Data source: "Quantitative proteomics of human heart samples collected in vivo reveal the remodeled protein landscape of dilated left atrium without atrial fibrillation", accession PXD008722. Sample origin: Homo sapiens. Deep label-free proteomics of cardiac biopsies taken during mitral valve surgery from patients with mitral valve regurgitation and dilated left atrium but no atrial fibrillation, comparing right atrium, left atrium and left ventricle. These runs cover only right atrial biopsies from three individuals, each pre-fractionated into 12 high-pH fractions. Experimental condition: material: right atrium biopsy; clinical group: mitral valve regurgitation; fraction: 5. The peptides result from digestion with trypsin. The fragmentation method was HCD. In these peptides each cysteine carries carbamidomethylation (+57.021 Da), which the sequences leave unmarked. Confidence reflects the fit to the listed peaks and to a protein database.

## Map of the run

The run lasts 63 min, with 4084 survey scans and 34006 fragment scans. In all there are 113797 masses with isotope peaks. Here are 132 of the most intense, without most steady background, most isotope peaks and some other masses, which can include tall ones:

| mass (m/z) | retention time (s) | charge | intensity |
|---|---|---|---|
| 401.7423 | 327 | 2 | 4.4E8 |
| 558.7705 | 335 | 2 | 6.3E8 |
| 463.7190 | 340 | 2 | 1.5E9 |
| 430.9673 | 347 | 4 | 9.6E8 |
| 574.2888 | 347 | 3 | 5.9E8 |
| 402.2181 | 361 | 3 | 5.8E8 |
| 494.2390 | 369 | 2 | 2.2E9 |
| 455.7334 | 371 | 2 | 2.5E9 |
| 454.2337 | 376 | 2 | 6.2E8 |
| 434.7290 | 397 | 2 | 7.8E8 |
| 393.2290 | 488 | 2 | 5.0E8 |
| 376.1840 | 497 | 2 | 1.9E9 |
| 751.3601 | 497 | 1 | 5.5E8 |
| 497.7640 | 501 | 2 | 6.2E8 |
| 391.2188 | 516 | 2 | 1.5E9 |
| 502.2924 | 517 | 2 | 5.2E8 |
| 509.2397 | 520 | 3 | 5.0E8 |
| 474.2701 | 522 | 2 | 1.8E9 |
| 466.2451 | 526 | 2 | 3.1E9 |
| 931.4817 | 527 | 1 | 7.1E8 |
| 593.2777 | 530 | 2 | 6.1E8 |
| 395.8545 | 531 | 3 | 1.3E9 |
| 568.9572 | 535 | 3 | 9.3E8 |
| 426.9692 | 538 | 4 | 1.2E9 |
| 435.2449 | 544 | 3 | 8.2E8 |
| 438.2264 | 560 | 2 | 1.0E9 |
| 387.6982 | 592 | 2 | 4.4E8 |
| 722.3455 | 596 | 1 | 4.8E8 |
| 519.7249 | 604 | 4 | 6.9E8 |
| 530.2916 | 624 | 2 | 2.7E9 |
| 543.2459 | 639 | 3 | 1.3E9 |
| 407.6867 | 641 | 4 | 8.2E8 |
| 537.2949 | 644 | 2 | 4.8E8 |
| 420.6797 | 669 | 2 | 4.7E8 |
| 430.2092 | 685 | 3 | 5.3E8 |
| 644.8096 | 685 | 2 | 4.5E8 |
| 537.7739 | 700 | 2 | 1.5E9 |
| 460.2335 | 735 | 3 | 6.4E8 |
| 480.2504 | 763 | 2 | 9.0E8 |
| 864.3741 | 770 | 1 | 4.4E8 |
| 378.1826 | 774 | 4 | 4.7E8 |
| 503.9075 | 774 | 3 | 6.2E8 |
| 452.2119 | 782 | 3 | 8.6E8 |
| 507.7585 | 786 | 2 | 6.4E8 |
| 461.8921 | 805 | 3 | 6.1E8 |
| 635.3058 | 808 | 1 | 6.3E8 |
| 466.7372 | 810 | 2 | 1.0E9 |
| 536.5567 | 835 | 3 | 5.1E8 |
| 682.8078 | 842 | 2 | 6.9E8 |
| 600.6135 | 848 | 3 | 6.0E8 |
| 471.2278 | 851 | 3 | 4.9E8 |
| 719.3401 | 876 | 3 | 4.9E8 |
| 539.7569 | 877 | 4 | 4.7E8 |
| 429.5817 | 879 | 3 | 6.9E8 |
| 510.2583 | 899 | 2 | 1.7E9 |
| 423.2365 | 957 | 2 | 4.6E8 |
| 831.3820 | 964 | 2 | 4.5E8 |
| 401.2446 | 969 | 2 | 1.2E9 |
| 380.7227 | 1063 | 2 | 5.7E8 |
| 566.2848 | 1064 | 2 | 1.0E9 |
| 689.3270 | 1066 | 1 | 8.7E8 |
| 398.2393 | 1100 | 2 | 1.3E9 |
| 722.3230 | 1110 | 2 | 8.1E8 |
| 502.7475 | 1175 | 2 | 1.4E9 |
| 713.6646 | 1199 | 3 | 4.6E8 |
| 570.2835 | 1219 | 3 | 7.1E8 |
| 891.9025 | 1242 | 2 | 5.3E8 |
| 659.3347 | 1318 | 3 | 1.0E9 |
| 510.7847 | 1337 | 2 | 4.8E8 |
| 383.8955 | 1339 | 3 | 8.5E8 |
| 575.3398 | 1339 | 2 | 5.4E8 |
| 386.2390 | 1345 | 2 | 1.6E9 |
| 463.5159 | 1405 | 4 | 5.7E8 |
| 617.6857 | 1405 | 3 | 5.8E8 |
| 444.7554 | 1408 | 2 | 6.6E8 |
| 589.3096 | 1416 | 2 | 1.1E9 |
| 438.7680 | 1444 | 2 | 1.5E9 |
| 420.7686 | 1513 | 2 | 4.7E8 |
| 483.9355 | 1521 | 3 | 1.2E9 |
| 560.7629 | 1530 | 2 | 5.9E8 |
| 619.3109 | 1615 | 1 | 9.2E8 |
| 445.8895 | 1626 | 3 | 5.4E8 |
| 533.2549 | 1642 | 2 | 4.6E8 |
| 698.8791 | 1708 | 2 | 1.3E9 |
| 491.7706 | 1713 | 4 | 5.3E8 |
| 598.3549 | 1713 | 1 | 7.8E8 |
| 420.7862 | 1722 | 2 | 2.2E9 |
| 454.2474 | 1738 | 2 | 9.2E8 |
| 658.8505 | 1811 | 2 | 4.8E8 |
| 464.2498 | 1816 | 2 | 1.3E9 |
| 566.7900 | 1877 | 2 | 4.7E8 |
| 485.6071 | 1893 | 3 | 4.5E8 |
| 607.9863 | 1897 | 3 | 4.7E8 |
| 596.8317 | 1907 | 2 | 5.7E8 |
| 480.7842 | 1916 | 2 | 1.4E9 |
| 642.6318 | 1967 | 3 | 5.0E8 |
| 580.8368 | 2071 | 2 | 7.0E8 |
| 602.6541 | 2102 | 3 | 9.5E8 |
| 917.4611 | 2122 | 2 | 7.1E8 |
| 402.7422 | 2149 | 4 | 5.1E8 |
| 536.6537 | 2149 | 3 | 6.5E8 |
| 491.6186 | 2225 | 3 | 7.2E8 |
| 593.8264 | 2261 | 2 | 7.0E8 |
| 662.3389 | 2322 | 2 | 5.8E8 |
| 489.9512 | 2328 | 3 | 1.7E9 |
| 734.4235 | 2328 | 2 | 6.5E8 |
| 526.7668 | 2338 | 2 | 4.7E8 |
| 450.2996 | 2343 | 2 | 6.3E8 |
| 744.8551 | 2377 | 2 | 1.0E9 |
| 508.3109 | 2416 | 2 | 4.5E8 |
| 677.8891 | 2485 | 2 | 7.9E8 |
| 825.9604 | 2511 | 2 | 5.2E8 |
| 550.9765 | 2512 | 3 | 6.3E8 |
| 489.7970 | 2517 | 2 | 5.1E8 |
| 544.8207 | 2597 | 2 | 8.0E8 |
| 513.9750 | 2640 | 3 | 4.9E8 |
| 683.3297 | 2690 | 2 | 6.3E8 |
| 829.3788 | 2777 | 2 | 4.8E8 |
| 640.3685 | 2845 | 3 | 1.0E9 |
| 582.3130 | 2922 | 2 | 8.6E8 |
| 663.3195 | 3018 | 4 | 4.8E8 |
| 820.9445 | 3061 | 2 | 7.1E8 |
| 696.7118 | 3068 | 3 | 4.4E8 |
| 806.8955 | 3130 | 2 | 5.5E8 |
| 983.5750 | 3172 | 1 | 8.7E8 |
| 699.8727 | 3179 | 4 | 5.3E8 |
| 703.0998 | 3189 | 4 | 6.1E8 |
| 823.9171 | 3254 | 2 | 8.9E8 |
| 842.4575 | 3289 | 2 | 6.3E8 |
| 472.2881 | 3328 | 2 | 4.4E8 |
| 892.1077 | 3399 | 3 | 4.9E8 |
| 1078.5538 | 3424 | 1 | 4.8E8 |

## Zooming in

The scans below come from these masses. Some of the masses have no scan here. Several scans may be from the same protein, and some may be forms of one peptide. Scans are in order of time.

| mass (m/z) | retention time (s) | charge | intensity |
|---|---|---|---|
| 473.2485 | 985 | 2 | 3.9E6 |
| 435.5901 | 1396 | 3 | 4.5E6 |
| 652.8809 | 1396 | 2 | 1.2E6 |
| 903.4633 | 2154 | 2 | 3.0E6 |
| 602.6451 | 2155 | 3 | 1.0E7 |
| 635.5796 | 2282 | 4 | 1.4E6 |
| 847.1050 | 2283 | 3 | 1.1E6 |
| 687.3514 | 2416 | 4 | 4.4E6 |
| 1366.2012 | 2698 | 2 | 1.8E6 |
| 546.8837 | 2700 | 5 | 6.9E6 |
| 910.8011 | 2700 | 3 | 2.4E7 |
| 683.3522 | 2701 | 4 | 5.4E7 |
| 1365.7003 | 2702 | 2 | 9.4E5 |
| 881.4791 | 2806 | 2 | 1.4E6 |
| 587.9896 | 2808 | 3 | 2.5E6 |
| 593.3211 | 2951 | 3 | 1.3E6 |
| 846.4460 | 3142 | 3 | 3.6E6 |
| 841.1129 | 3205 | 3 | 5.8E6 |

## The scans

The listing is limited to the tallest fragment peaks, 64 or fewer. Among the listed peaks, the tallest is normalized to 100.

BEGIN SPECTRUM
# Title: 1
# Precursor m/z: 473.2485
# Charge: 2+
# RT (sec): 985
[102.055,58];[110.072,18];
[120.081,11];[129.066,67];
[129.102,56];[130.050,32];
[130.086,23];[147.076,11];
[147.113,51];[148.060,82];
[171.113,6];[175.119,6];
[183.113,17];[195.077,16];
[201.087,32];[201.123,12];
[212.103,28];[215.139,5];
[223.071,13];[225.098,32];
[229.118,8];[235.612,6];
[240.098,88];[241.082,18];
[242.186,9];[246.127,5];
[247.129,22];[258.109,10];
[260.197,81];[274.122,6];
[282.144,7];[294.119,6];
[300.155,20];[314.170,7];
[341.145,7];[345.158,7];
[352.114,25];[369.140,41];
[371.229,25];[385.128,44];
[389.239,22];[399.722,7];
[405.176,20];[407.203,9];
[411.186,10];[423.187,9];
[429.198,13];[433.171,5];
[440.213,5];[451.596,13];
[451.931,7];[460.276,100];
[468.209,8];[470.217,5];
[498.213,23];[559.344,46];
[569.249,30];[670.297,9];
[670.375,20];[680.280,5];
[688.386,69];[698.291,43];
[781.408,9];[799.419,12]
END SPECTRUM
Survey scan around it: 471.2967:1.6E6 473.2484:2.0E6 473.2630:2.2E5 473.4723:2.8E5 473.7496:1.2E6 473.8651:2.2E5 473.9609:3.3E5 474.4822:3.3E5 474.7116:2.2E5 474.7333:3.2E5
Sequences that fit: {"EQEVAELK": 0.99}
From: Myosin-10 (MYH10, P35580) (or a close relative)
Assigned peaks: 102.06 (a1) | 129.10 (y1-18) | 130.09 (y1-17) | 147.11 (y1) | 171.11 (internal VA) | 201.09 (internal AE) | 201.12 (internal EV-28) | 229.12 (internal EV) | 240.10 (b2-18) | 241.08 (b2-17) | 242.19 (y2-18) | 258.11 (b2) | 260.20 (y2) | 282.14 (internal EVA-18) | 300.16 (internal EVA) | 314.17 (internal AEL) | 369.14 (b3-18) | 371.23 (y3-18) | 389.24 (y3) | 399.72 (y7-18^2) | 429.20 (internal EVAE) | 460.28 (y4) | 468.21 (b4-18) | 559.34 (y5) | 670.38 (y6-18) | 688.39 (y6) | 799.42 (y7-17)

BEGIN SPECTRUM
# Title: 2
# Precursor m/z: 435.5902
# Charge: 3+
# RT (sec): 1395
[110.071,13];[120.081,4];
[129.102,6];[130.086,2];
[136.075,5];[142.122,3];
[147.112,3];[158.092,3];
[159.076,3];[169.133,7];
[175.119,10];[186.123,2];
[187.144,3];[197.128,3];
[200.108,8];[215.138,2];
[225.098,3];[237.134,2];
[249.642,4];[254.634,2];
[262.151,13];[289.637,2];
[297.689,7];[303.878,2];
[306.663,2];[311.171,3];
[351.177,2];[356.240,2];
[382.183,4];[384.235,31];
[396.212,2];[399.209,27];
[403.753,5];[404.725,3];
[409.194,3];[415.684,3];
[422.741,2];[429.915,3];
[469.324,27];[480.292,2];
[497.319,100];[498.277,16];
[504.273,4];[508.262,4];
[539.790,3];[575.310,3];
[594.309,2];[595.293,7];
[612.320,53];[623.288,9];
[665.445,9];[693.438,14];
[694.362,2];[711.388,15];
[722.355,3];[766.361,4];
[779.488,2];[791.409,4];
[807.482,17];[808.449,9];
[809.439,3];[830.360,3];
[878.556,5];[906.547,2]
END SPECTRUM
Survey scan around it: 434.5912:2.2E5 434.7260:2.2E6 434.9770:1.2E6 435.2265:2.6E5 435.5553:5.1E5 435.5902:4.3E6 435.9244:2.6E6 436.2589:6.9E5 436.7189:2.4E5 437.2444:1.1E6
Sequences that fit: {"RLNLPVNVHSR": 0.99}
From: Deoxyribonuclease TATDN3 (TATDN3, Q17R31)
Assigned peaks: 110.07 (immonium H) | 158.09 (y1-17) | 169.13 (internal PV-28) | 175.12 (y1) | 197.13 (internal PV) | 200.11 (y3^2) | 225.10 (internal HS) | 237.13 (internal VH) | 249.64 (y4^2) | 262.15 (y2) | 297.69 (b5^2) | 306.66 (y5^2) | 311.17 (internal PVN) | 351.18 (internal NVH) | 356.24 (a3) | 382.18 (y3-17) | 384.24 (b3) | 396.21 (y7-17^2) | 399.21 (y3) | 404.73 (y7^2) | 429.92 (parent-17^3) | 469.32 (a4) | 480.29 (b4-17) | 497.32 (b4) | 498.28 (y4) | 594.31 (y5-18) | 595.29 (y5-17) | 612.32 (y5) | 665.45 (a6) | 693.44 (b6) | 694.36 (y6-17) | 711.39 (y6) | 779.49 (a7) | 791.41 (y7-17) | 807.48 (b7) | 878.56 (a8) | 906.55 (b8)

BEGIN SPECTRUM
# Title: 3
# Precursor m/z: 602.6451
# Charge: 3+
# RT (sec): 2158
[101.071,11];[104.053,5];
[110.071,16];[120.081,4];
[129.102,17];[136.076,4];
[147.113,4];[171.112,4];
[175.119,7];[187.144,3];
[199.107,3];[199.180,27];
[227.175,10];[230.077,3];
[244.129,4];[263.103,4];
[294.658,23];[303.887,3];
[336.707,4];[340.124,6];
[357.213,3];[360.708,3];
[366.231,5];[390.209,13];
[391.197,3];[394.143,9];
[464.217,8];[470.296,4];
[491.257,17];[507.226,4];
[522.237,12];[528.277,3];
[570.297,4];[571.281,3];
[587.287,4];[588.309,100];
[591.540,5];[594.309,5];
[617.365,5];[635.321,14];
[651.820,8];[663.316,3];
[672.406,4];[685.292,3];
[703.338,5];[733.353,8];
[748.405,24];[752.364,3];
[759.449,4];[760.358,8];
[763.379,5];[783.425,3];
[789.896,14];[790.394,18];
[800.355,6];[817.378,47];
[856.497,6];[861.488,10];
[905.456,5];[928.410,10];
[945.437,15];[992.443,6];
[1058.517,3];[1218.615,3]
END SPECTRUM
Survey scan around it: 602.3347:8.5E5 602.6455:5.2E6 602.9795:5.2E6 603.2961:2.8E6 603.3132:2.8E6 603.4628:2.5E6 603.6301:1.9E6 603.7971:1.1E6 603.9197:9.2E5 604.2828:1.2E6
Sequences that fit: {"IIKDFMIQGGDPTGTGR": 0.99}
From: Peptidyl-prolyl cis-trans isomerase-like 1 (PPIL1, Q9Y3C6)
Assigned peaks: 101.07 (immonium Q) | 104.05 (immonium M) | 120.08 (immonium F) | 171.11 (internal PT-28) | 175.12 (y1) | 199.11 (internal PT) | 199.18 (a2) | 227.18 (b2) | 230.08 (internal GGD) | 244.13 (internal KD) | 263.10 (internal DF) | 294.66 (y6^2) | 357.21 (internal IKD) | 390.21 (y4) | 391.20 (internal KDF) | 394.14 (internal DFM) | 464.22 (y10-18^2) | 470.30 (b4) | 491.26 (y5) | 507.23 (internal DFMI) | 522.24 (internal KDFM) | 570.30 (y6-18) | 571.28 (y6-17) | 588.31 (y6) | 617.37 (b5) | 703.34 (y7) | 748.41 (b6) | 760.36 (y8) | 800.36 (y9-17) | 817.38 (y9) | 861.49 (b7) | 928.41 (y10-17) | 945.44 (y10) | 1058.52 (y11) | 1218.62 (b11)

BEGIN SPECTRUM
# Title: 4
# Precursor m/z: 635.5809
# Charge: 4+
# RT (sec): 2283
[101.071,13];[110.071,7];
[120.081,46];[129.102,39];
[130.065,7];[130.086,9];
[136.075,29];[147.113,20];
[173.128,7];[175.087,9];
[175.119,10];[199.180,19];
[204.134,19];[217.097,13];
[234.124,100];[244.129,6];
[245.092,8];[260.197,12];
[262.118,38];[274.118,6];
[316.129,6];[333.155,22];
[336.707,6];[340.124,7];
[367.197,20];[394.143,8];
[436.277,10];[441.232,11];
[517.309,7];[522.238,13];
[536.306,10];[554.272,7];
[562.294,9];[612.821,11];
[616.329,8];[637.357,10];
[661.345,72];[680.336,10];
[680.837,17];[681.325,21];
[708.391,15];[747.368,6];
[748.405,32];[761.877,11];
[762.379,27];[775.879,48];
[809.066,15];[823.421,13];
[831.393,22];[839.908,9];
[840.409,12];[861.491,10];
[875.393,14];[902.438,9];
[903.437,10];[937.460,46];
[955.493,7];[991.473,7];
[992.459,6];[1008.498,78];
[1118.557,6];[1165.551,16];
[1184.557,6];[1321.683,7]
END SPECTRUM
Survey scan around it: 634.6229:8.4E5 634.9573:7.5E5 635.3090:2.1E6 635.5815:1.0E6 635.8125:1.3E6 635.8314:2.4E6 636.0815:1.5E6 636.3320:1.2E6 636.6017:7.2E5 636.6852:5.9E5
Compared with scan 3, this peptide measures about 733.38 Da heavier. The peaks in common include that scan's b6 and b7. Shifted by that mass, divided by the ion's charge: that scan's y6 to 1321.68 (y14 here), y6^2 to 661.35 (y14^2 here).
Sequences that fit: {"IIKDFMIQGGDPTGTGRGGASIYGK": 0.90}
From: Peptidyl-prolyl cis-trans isomerase-like 1 (PPIL1, Q9Y3C6)
Assigned peaks: 101.07 (immonium Q) | 120.08 (immonium F) | 129.10 (y1-18) | 130.09 (y1-17) | 136.08 (immonium Y) | 147.11 (y1) | 199.18 (a2) | 204.13 (y2) | 367.20 (y3) | 394.14 (internal DFM) | 441.23 (y14^3) | 522.24 (internal KDFM) | 562.29 (y12^2) | 612.82 (y13^2) | 661.35 (y14^2) | 747.37 (y16^2) | 748.41 (b6) | 775.88 (y17^2) | 831.39 (y18-17^2) | 839.91 (y18^2) | 840.41 (y18^2 M+1) | 861.49 (b7) | 1321.68 (y14)

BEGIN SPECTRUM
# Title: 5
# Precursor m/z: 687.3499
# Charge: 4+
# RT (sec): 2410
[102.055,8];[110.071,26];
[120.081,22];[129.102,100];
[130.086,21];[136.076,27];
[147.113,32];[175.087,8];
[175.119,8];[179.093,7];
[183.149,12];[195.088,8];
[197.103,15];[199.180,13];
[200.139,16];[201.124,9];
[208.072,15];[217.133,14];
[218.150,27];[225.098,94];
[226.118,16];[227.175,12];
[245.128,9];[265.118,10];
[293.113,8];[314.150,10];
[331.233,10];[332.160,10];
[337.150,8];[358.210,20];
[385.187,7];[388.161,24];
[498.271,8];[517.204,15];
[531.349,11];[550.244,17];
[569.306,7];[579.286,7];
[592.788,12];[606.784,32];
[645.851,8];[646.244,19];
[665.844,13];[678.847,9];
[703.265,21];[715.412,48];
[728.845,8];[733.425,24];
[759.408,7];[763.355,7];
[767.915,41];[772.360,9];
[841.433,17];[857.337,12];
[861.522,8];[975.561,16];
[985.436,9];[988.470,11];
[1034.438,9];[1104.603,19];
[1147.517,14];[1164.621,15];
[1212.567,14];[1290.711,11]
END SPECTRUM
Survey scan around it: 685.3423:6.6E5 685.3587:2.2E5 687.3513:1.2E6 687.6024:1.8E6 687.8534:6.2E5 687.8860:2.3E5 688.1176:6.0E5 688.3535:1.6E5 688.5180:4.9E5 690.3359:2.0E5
Sequences that fit: {"SHYEEGPGKNLPFSVENKW[Oxidation]SLLAK": 0.90}
From: Cytochrome c oxidase subunit 7C, mitochondrial (COX7C, P15954)
Assigned peaks: 102.06 (immonium E) | 110.07 (immonium H) | 120.08 (immonium F) | 129.10 (y1-18) | 130.09 (y1-17) | 136.08 (immonium Y) | 147.11 (y1) | 197.10 (a2) | 199.18 (internal LL-28) | 200.14 (y2-18) | 201.12 (y2-17) | 217.13 (internal PF-28) | 218.15 (y2) | 225.10 (b2) | 227.18 (internal LL) | 245.13 (internal PF) | 265.12 (internal YE-28) | 293.11 (internal YE) | 314.15 (internal PFS-18) | 331.23 (y3) | 332.16 (internal PFS) | 358.21 (y6-18^2) | 388.16 (b3) | 517.20 (b4) | 531.35 (y5) | 550.24 (b10^2) | 606.78 (b11^2) | 645.85 (y11^2) | 646.24 (b5) | 703.27 (b6) | 715.41 (y6-18) | 728.85 (b13^2) | 733.43 (y6) | 759.41 (y13-17^2) | 763.36 (b14-18^2) | 767.92 (y13^2) | 772.36 (b14^2) | 841.43 (y22^3) | 857.34 (b8) | 861.52 (y7) | 975.56 (y8) | 985.44 (b9) | 1104.60 (y9) | 1212.57 (b11) | 1290.71 (y11)

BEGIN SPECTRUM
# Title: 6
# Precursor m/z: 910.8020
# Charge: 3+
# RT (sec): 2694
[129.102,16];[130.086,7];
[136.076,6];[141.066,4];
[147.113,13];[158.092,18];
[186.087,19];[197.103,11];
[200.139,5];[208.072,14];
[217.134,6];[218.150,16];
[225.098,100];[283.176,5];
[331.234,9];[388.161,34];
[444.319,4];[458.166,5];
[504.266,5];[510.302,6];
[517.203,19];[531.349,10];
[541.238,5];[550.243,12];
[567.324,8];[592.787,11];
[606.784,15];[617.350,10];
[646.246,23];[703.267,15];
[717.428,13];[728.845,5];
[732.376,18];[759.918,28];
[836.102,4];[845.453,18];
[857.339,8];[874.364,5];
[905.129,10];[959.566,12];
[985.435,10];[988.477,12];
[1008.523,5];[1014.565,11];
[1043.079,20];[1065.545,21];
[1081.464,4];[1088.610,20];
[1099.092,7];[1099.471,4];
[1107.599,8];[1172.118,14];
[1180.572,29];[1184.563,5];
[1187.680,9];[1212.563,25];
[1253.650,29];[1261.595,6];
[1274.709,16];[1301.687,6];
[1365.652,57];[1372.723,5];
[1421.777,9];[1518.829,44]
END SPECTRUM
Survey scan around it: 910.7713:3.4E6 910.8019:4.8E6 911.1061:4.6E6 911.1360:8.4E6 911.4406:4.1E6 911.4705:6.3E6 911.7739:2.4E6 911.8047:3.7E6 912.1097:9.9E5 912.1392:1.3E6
Against scan 5, the neutral mass is about 15.99 Da lighter. Shared peaks include scan 5's b10^2, b11, b11^2, b13^2, y1, y2, y3 and y5. Moved by the same mass, divided by the ion's charge: scan 5's y6 to 717.43, y8 to 959.57, y9 to 1088.61, y11 to 1274.71, y13^2 to 759.92.
Sequences that fit: {"SHYEEGPGKNLPFSVENKWSLLAK": 0.99}
From: Cytochrome c oxidase subunit 7C, mitochondrial (COX7C, P15954)
Assigned peaks: 129.10 (y1-18) | 130.09 (y1-17) | 136.08 (immonium Y) | 147.11 (y1) | 197.10 (a2) | 200.14 (y2-18) | 218.15 (y2) | 225.10 (b2) | 283.18 (internal PGK) | 331.23 (y3) | 388.16 (b3) | 444.32 (y4) | 510.30 (internal PGKNL) | 517.20 (b4) | 531.35 (y5) | 541.24 (b10-18^2) | 550.24 (b10^2) | 606.78 (b11^2) | 646.25 (b5) | 703.27 (b6) | 717.43 (y6) | 728.85 (b13^2) | 759.92 (y13^2) | 836.10 (y22^3) | 857.34 (b8) | 905.13 (parent-17^3) | 959.57 (y8) | 985.44 (b9) | 1014.57 (y18^2) | 1043.08 (y19^2) | 1081.46 (b10-18) | 1088.61 (y9) | 1099.09 (y20-17^2) | 1099.47 (b10) | 1107.60 (y20^2) | 1172.12 (y21^2) | 1184.56 (a11) | 1187.68 (y10) | 1212.56 (b11) | 1253.65 (y22^2) | 1274.71 (y11) | 1421.78 (y12) | 1518.83 (y13)

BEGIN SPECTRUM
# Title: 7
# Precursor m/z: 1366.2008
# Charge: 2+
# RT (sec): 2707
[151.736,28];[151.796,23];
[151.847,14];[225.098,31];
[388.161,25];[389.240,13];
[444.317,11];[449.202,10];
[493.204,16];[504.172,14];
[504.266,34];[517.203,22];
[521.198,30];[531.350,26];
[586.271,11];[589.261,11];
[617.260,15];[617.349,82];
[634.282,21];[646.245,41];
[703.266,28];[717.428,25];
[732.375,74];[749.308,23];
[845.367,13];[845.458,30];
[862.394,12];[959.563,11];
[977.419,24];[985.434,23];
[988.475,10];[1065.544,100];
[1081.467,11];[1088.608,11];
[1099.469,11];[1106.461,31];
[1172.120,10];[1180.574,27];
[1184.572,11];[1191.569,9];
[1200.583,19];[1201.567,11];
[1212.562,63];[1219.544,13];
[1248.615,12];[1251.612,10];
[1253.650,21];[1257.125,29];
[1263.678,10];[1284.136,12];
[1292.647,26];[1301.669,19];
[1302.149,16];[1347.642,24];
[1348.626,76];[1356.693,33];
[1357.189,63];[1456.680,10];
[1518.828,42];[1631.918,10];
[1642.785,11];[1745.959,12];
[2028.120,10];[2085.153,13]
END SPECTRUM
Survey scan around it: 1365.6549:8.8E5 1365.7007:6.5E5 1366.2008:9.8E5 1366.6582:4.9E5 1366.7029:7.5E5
Sequences that fit: {"SHYEEGPGKNLPFSVENKWSLLAK as its M+1 isotope": 0.99}
From: Cytochrome c oxidase subunit 7C, mitochondrial (COX7C, P15954)
Assigned peaks: 225.10 (b2) | 388.16 (b3) | 444.32 (y4) | 517.20 (b4) | 531.35 (y5) | 646.25 (b5) | 703.27 (b6) | 717.43 (y6) | 959.56 (y8) | 985.43 (b9) | 1081.47 (b10-18) | 1088.61 (y9) | 1099.47 (b10) | 1172.12 (y21^2) | 1184.57 (a11) | 1191.57 (b21-18^2) | 1200.58 (b21^2) | 1212.56 (b11) | 1248.62 (b22-17^2) | 1253.65 (y22^2) | 1257.13 (b22^2) | 1284.14 (b23-17^2) | 1292.65 (b23^2) | 1356.69 (parent-18^2) | 1357.19 (parent-17^2) | 1456.68 (b13) | 1518.83 (y13) | 1631.92 (y14) | 1642.79 (b15) | 1745.96 (y15) | 2028.12 (y18) | 2085.15 (y19)

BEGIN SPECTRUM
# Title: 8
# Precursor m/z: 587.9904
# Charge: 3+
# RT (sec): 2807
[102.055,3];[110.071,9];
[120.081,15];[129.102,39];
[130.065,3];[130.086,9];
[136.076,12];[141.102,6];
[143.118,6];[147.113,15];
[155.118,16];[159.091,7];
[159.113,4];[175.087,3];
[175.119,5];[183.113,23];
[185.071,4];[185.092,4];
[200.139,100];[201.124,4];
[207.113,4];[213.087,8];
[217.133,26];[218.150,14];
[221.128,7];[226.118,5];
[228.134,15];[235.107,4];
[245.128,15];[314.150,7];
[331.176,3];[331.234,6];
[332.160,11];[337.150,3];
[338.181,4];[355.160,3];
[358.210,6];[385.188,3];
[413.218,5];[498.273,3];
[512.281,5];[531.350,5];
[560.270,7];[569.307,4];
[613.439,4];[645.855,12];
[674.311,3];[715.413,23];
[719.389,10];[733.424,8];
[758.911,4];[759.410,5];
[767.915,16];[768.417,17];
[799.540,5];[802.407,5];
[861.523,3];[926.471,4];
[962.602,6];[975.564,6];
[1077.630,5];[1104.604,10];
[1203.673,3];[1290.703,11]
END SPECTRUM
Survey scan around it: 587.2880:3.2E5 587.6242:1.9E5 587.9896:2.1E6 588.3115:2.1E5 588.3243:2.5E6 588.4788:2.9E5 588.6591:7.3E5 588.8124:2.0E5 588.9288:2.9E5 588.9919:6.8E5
Relative to scan 5, the neutral mass is about 984.42 Da lighter. Recurring here: scan 5's y5, y6, y7, y8, y9, y11, y11^2 and y13^2.
Sequences that fit: {"NLPFSVENKW[Oxidation]SLLAK": 0.90}
From: Cytochrome c oxidase subunit 7C, mitochondrial (COX7C, P15954)
Assigned peaks: 102.06 (immonium E) | 120.08 (immonium F) | 129.10 (y1-18) | 130.09 (y1-17) | 147.11 (y1) | 159.09 (immonium W) | 200.14 (a2) | 201.12 (y2-17) | 207.11 (internal FS-28) | 217.13 (internal PF-28) | 218.15 (y2) | 228.13 (b2) | 235.11 (internal FS) | 245.13 (internal PF) | 314.15 (internal PFS-18) | 331.18 (internal KW[Oxidation]) | 331.23 (y3) | 332.16 (internal PFS) | 358.21 (y6-18^2) | 512.28 (y13^3) | 531.35 (y5) | 560.27 (internal PFSVE) | 645.86 (y11^2) | 674.31 (internal PFSVEN) | 715.41 (y6-18) | 719.39 (y12^2) | 733.42 (y6) | 758.91 (y13-18^2) | 759.41 (y13-17^2) | 767.92 (y13^2) | 768.42 (y13^2 M+1) | 861.52 (y7) | 975.56 (y8) | 1104.60 (y9) | 1203.67 (y10) | 1290.70 (y11)

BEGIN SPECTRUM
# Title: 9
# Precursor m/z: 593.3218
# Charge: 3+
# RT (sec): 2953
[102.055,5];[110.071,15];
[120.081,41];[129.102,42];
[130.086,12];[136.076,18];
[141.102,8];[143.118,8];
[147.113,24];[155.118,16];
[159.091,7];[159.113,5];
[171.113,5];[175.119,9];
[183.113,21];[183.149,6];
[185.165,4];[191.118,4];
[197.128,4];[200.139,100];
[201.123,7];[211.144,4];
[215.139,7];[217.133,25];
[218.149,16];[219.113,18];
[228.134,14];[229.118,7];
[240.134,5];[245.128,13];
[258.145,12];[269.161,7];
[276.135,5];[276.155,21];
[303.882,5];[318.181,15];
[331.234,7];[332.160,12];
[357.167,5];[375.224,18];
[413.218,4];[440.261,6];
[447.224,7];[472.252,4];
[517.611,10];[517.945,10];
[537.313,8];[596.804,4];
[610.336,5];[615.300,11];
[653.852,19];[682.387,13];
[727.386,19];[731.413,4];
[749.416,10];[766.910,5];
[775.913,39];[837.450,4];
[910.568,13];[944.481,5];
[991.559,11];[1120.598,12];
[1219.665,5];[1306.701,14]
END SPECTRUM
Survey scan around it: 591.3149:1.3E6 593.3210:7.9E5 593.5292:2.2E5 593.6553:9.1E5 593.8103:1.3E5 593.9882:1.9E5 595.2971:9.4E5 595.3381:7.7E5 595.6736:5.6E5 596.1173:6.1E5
Relative to scan 8, the neutral mass is about 15.99 Da heavier. Recurring here: scan 8's b2, y1, y2 and y3. Moved by the same mass: that scan's y6 to 749.42, y8 to 991.56, y9 to 1120.60, y10 to 1219.67, y11 to 1306.70.
Sequences that fit: {"NLPFSVENKW[Dioxidation]SLLAK": 0.85}
From: Cytochrome c oxidase subunit 7C, mitochondrial (COX7C, P15954)
Assigned peaks: 102.06 (immonium E) | 120.08 (immonium F) | 129.10 (y1-18) | 130.09 (y1-17) | 147.11 (y1) | 159.09 (immonium W) | 183.15 (internal LP-28) | 200.14 (a2) | 201.12 (y2-17) | 211.14 (internal LP) | 217.13 (internal PF-28) | 218.15 (y2) | 228.13 (b2) | 229.12 (internal VE) | 245.13 (internal PF) | 331.23 (y3) | 332.16 (internal PFS) | 472.25 (b4) | 517.61 (y13^3) | 517.95 (y13^3 M+1) | 610.34 (y10^2) | 615.30 (b10-18^2) | 653.85 (y11^2) | 727.39 (y12^2) | 731.41 (y6-18) | 749.42 (y6) | 766.91 (y13-18^2) | 775.91 (y13^2) | 991.56 (y8) | 1120.60 (y9) | 1219.67 (y10) | 1306.70 (y11)

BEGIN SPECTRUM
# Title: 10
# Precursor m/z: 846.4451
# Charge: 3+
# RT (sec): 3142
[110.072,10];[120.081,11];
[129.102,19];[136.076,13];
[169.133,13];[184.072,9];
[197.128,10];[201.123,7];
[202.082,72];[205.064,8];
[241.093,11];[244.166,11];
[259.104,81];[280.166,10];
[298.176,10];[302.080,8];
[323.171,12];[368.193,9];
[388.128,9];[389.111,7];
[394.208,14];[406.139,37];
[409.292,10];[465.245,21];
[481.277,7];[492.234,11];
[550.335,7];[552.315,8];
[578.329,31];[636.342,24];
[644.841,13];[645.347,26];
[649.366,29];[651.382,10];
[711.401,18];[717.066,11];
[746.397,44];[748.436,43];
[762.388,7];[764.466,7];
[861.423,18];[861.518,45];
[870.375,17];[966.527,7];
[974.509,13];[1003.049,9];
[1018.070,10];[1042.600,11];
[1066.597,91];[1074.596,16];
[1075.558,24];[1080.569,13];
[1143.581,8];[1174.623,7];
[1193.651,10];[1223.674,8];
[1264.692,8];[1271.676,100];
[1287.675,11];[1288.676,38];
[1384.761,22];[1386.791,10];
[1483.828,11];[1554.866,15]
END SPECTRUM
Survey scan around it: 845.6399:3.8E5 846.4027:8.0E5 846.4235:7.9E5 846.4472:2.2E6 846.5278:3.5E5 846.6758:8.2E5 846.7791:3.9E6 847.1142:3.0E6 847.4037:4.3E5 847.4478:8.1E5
Sequences that fit: {"NSGM[Oxidation]PPGAAAIAVLPVTLDTPMNRK": 0.99}
From: Dihydropteridine reductase (QDPR, P09417)
Assigned peaks: 129.10 (y1-18) | 169.13 (internal PV-28) | 184.07 (b2-18) | 197.13 (internal PV) | 201.12 (internal VT) | 202.08 (b2) | 205.06 (internal GM[Oxidation]) | 241.09 (b3-18) | 259.10 (b3) | 280.17 (internal PVT-18) | 298.18 (internal PVT) | 323.17 (internal PPGA) | 368.19 (internal PGAAA) | 388.13 (b4-18) | 389.11 (b4-17) | 394.21 (internal PPGAA) | 406.14 (b4) | 465.25 (internal PPGAAA) | 481.28 (internal PGAAAI) | 636.34 (y11^2) | 645.35 (y5) | 746.40 (y6) | 861.42 (y7) | 870.38 (b10) | 974.51 (y8) | 1018.07 (y20^2) | 1066.60 (y21^2) | 1075.56 (y9) | 1174.62 (y10) | 1271.68 (y11) | 1384.76 (y12) | 1483.83 (y13) | 1554.87 (y14)

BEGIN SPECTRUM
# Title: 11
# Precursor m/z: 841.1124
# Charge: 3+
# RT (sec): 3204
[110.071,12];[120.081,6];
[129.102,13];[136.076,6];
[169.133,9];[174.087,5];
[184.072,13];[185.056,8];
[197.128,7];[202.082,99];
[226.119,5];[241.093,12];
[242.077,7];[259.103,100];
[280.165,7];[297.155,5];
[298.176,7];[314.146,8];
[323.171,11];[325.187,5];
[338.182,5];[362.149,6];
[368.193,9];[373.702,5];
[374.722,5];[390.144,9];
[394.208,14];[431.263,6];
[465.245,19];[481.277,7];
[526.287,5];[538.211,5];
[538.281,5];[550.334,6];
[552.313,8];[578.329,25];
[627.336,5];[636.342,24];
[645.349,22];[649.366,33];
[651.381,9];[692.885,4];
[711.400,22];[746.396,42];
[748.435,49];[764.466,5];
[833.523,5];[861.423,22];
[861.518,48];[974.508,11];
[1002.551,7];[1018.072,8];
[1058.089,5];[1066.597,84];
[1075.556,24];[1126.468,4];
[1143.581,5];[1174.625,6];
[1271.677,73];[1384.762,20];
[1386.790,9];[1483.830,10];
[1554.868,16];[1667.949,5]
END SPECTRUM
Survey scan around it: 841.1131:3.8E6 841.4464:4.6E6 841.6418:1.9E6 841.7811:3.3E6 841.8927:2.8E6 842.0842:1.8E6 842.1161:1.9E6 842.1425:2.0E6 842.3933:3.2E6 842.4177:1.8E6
Against scan 10, the neutral mass is about 16.00 Da lighter. The peaks in common include scan 10's y10, y11, y11^2, y12, y13, y14, y20^2 and y21^2. Shifted by that mass: that scan's b4 to 390.14.
Sequences that fit: {"NSGMPPGAAAIAVLPVTLDTPMNRK": 0.99}
From: Dihydropteridine reductase (QDPR, P09417)
Assigned peaks: 129.10 (y1-18) | 169.13 (internal PV-28) | 174.09 (a2) | 184.07 (b2-18) | 185.06 (b2-17) | 197.13 (internal PV) | 202.08 (b2) | 226.12 (internal PGA) | 241.09 (b3-18) | 242.08 (b3-17) | 259.10 (b3) | 280.17 (internal PVT-18) | 297.16 (internal PGAA) | 298.18 (internal PVT) | 323.17 (internal PPGA) | 362.15 (a4) | 368.19 (internal PGAAA) | 373.70 (y6^2) | 390.14 (b4) | 394.21 (internal PPGAA) | 465.25 (internal PPGAAA) | 481.28 (internal PGAAAI) | 526.29 (internal PVTLD) | 538.28 (y9^2) | 627.34 (y11-18^2) | 636.34 (y11^2) | 645.35 (y5) | 692.89 (y12^2) | 746.40 (y6) | 861.42 (y7) | 974.51 (y8) | 1018.07 (y20^2) | 1058.09 (y21-17^2) | 1066.60 (y21^2) | 1075.56 (y9) | 1174.63 (y10) | 1271.68 (y11) | 1384.76 (y12) | 1483.83 (y13) | 1554.87 (y14) | 1667.95 (y15)

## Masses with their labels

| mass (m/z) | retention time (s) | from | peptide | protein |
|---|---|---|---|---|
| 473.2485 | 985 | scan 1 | EQEVAELK | MYH10 (or a close relative) |
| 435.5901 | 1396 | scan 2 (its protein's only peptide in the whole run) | RLNLPVNVHSR | TATDN3 (rests on one peptide) |
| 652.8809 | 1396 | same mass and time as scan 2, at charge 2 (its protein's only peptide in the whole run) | RLNLPVNVHSR | TATDN3 (rests on one peptide) |
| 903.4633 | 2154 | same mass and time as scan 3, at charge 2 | IIKDFMIQGGDPTGTGR | PPIL1 |
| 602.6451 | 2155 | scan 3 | IIKDFMIQGGDPTGTGR | PPIL1 |
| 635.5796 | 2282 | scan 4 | IIKDFMIQGGDPTGTGRGGASIYGK | PPIL1 |
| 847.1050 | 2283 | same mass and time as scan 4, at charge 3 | IIKDFMIQGGDPTGTGRGGASIYGK | PPIL1 |
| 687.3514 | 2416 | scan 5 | SHYEEGPGKNLPFSVENKW[Oxidation]SLLAK | COX7C |
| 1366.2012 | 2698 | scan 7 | SHYEEGPGKNLPFSVENKWSLLAK as its M+1 isotope | COX7C |
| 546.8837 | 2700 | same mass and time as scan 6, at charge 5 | SHYEEGPGKNLPFSVENKWSLLAK | COX7C |
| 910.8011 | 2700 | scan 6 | SHYEEGPGKNLPFSVENKWSLLAK | COX7C |
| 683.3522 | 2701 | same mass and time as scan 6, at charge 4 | SHYEEGPGKNLPFSVENKWSLLAK | COX7C |
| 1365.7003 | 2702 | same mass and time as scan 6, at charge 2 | SHYEEGPGKNLPFSVENKWSLLAK | COX7C |
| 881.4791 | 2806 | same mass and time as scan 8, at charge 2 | NLPFSVENKW[Oxidation]SLLAK | COX7C |
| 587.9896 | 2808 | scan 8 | NLPFSVENKW[Oxidation]SLLAK | COX7C |
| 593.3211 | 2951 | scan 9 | NLPFSVENKW[Dioxidation]SLLAK | COX7C |
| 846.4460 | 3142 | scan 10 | NSGM[Oxidation]PPGAAAIAVLPVTLDTPMNRK | QDPR |
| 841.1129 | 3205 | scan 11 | NSGMPPGAAAIAVLPVTLDTPMNRK | QDPR |

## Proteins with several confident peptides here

- Scans 3 and 4: 2 peptides of Peptidyl-prolyl cis-trans isomerase-like 1 (PPIL1, Q9Y3C6). These scans cover residues 56-80 of its 166 residues.
- Scans 5, 6, 7, 8 and 9: 2 peptides of Cytochrome c oxidase subunit 7C, mitochondrial (COX7C, P15954). These scans cover residues 17-40 of its 63 residues.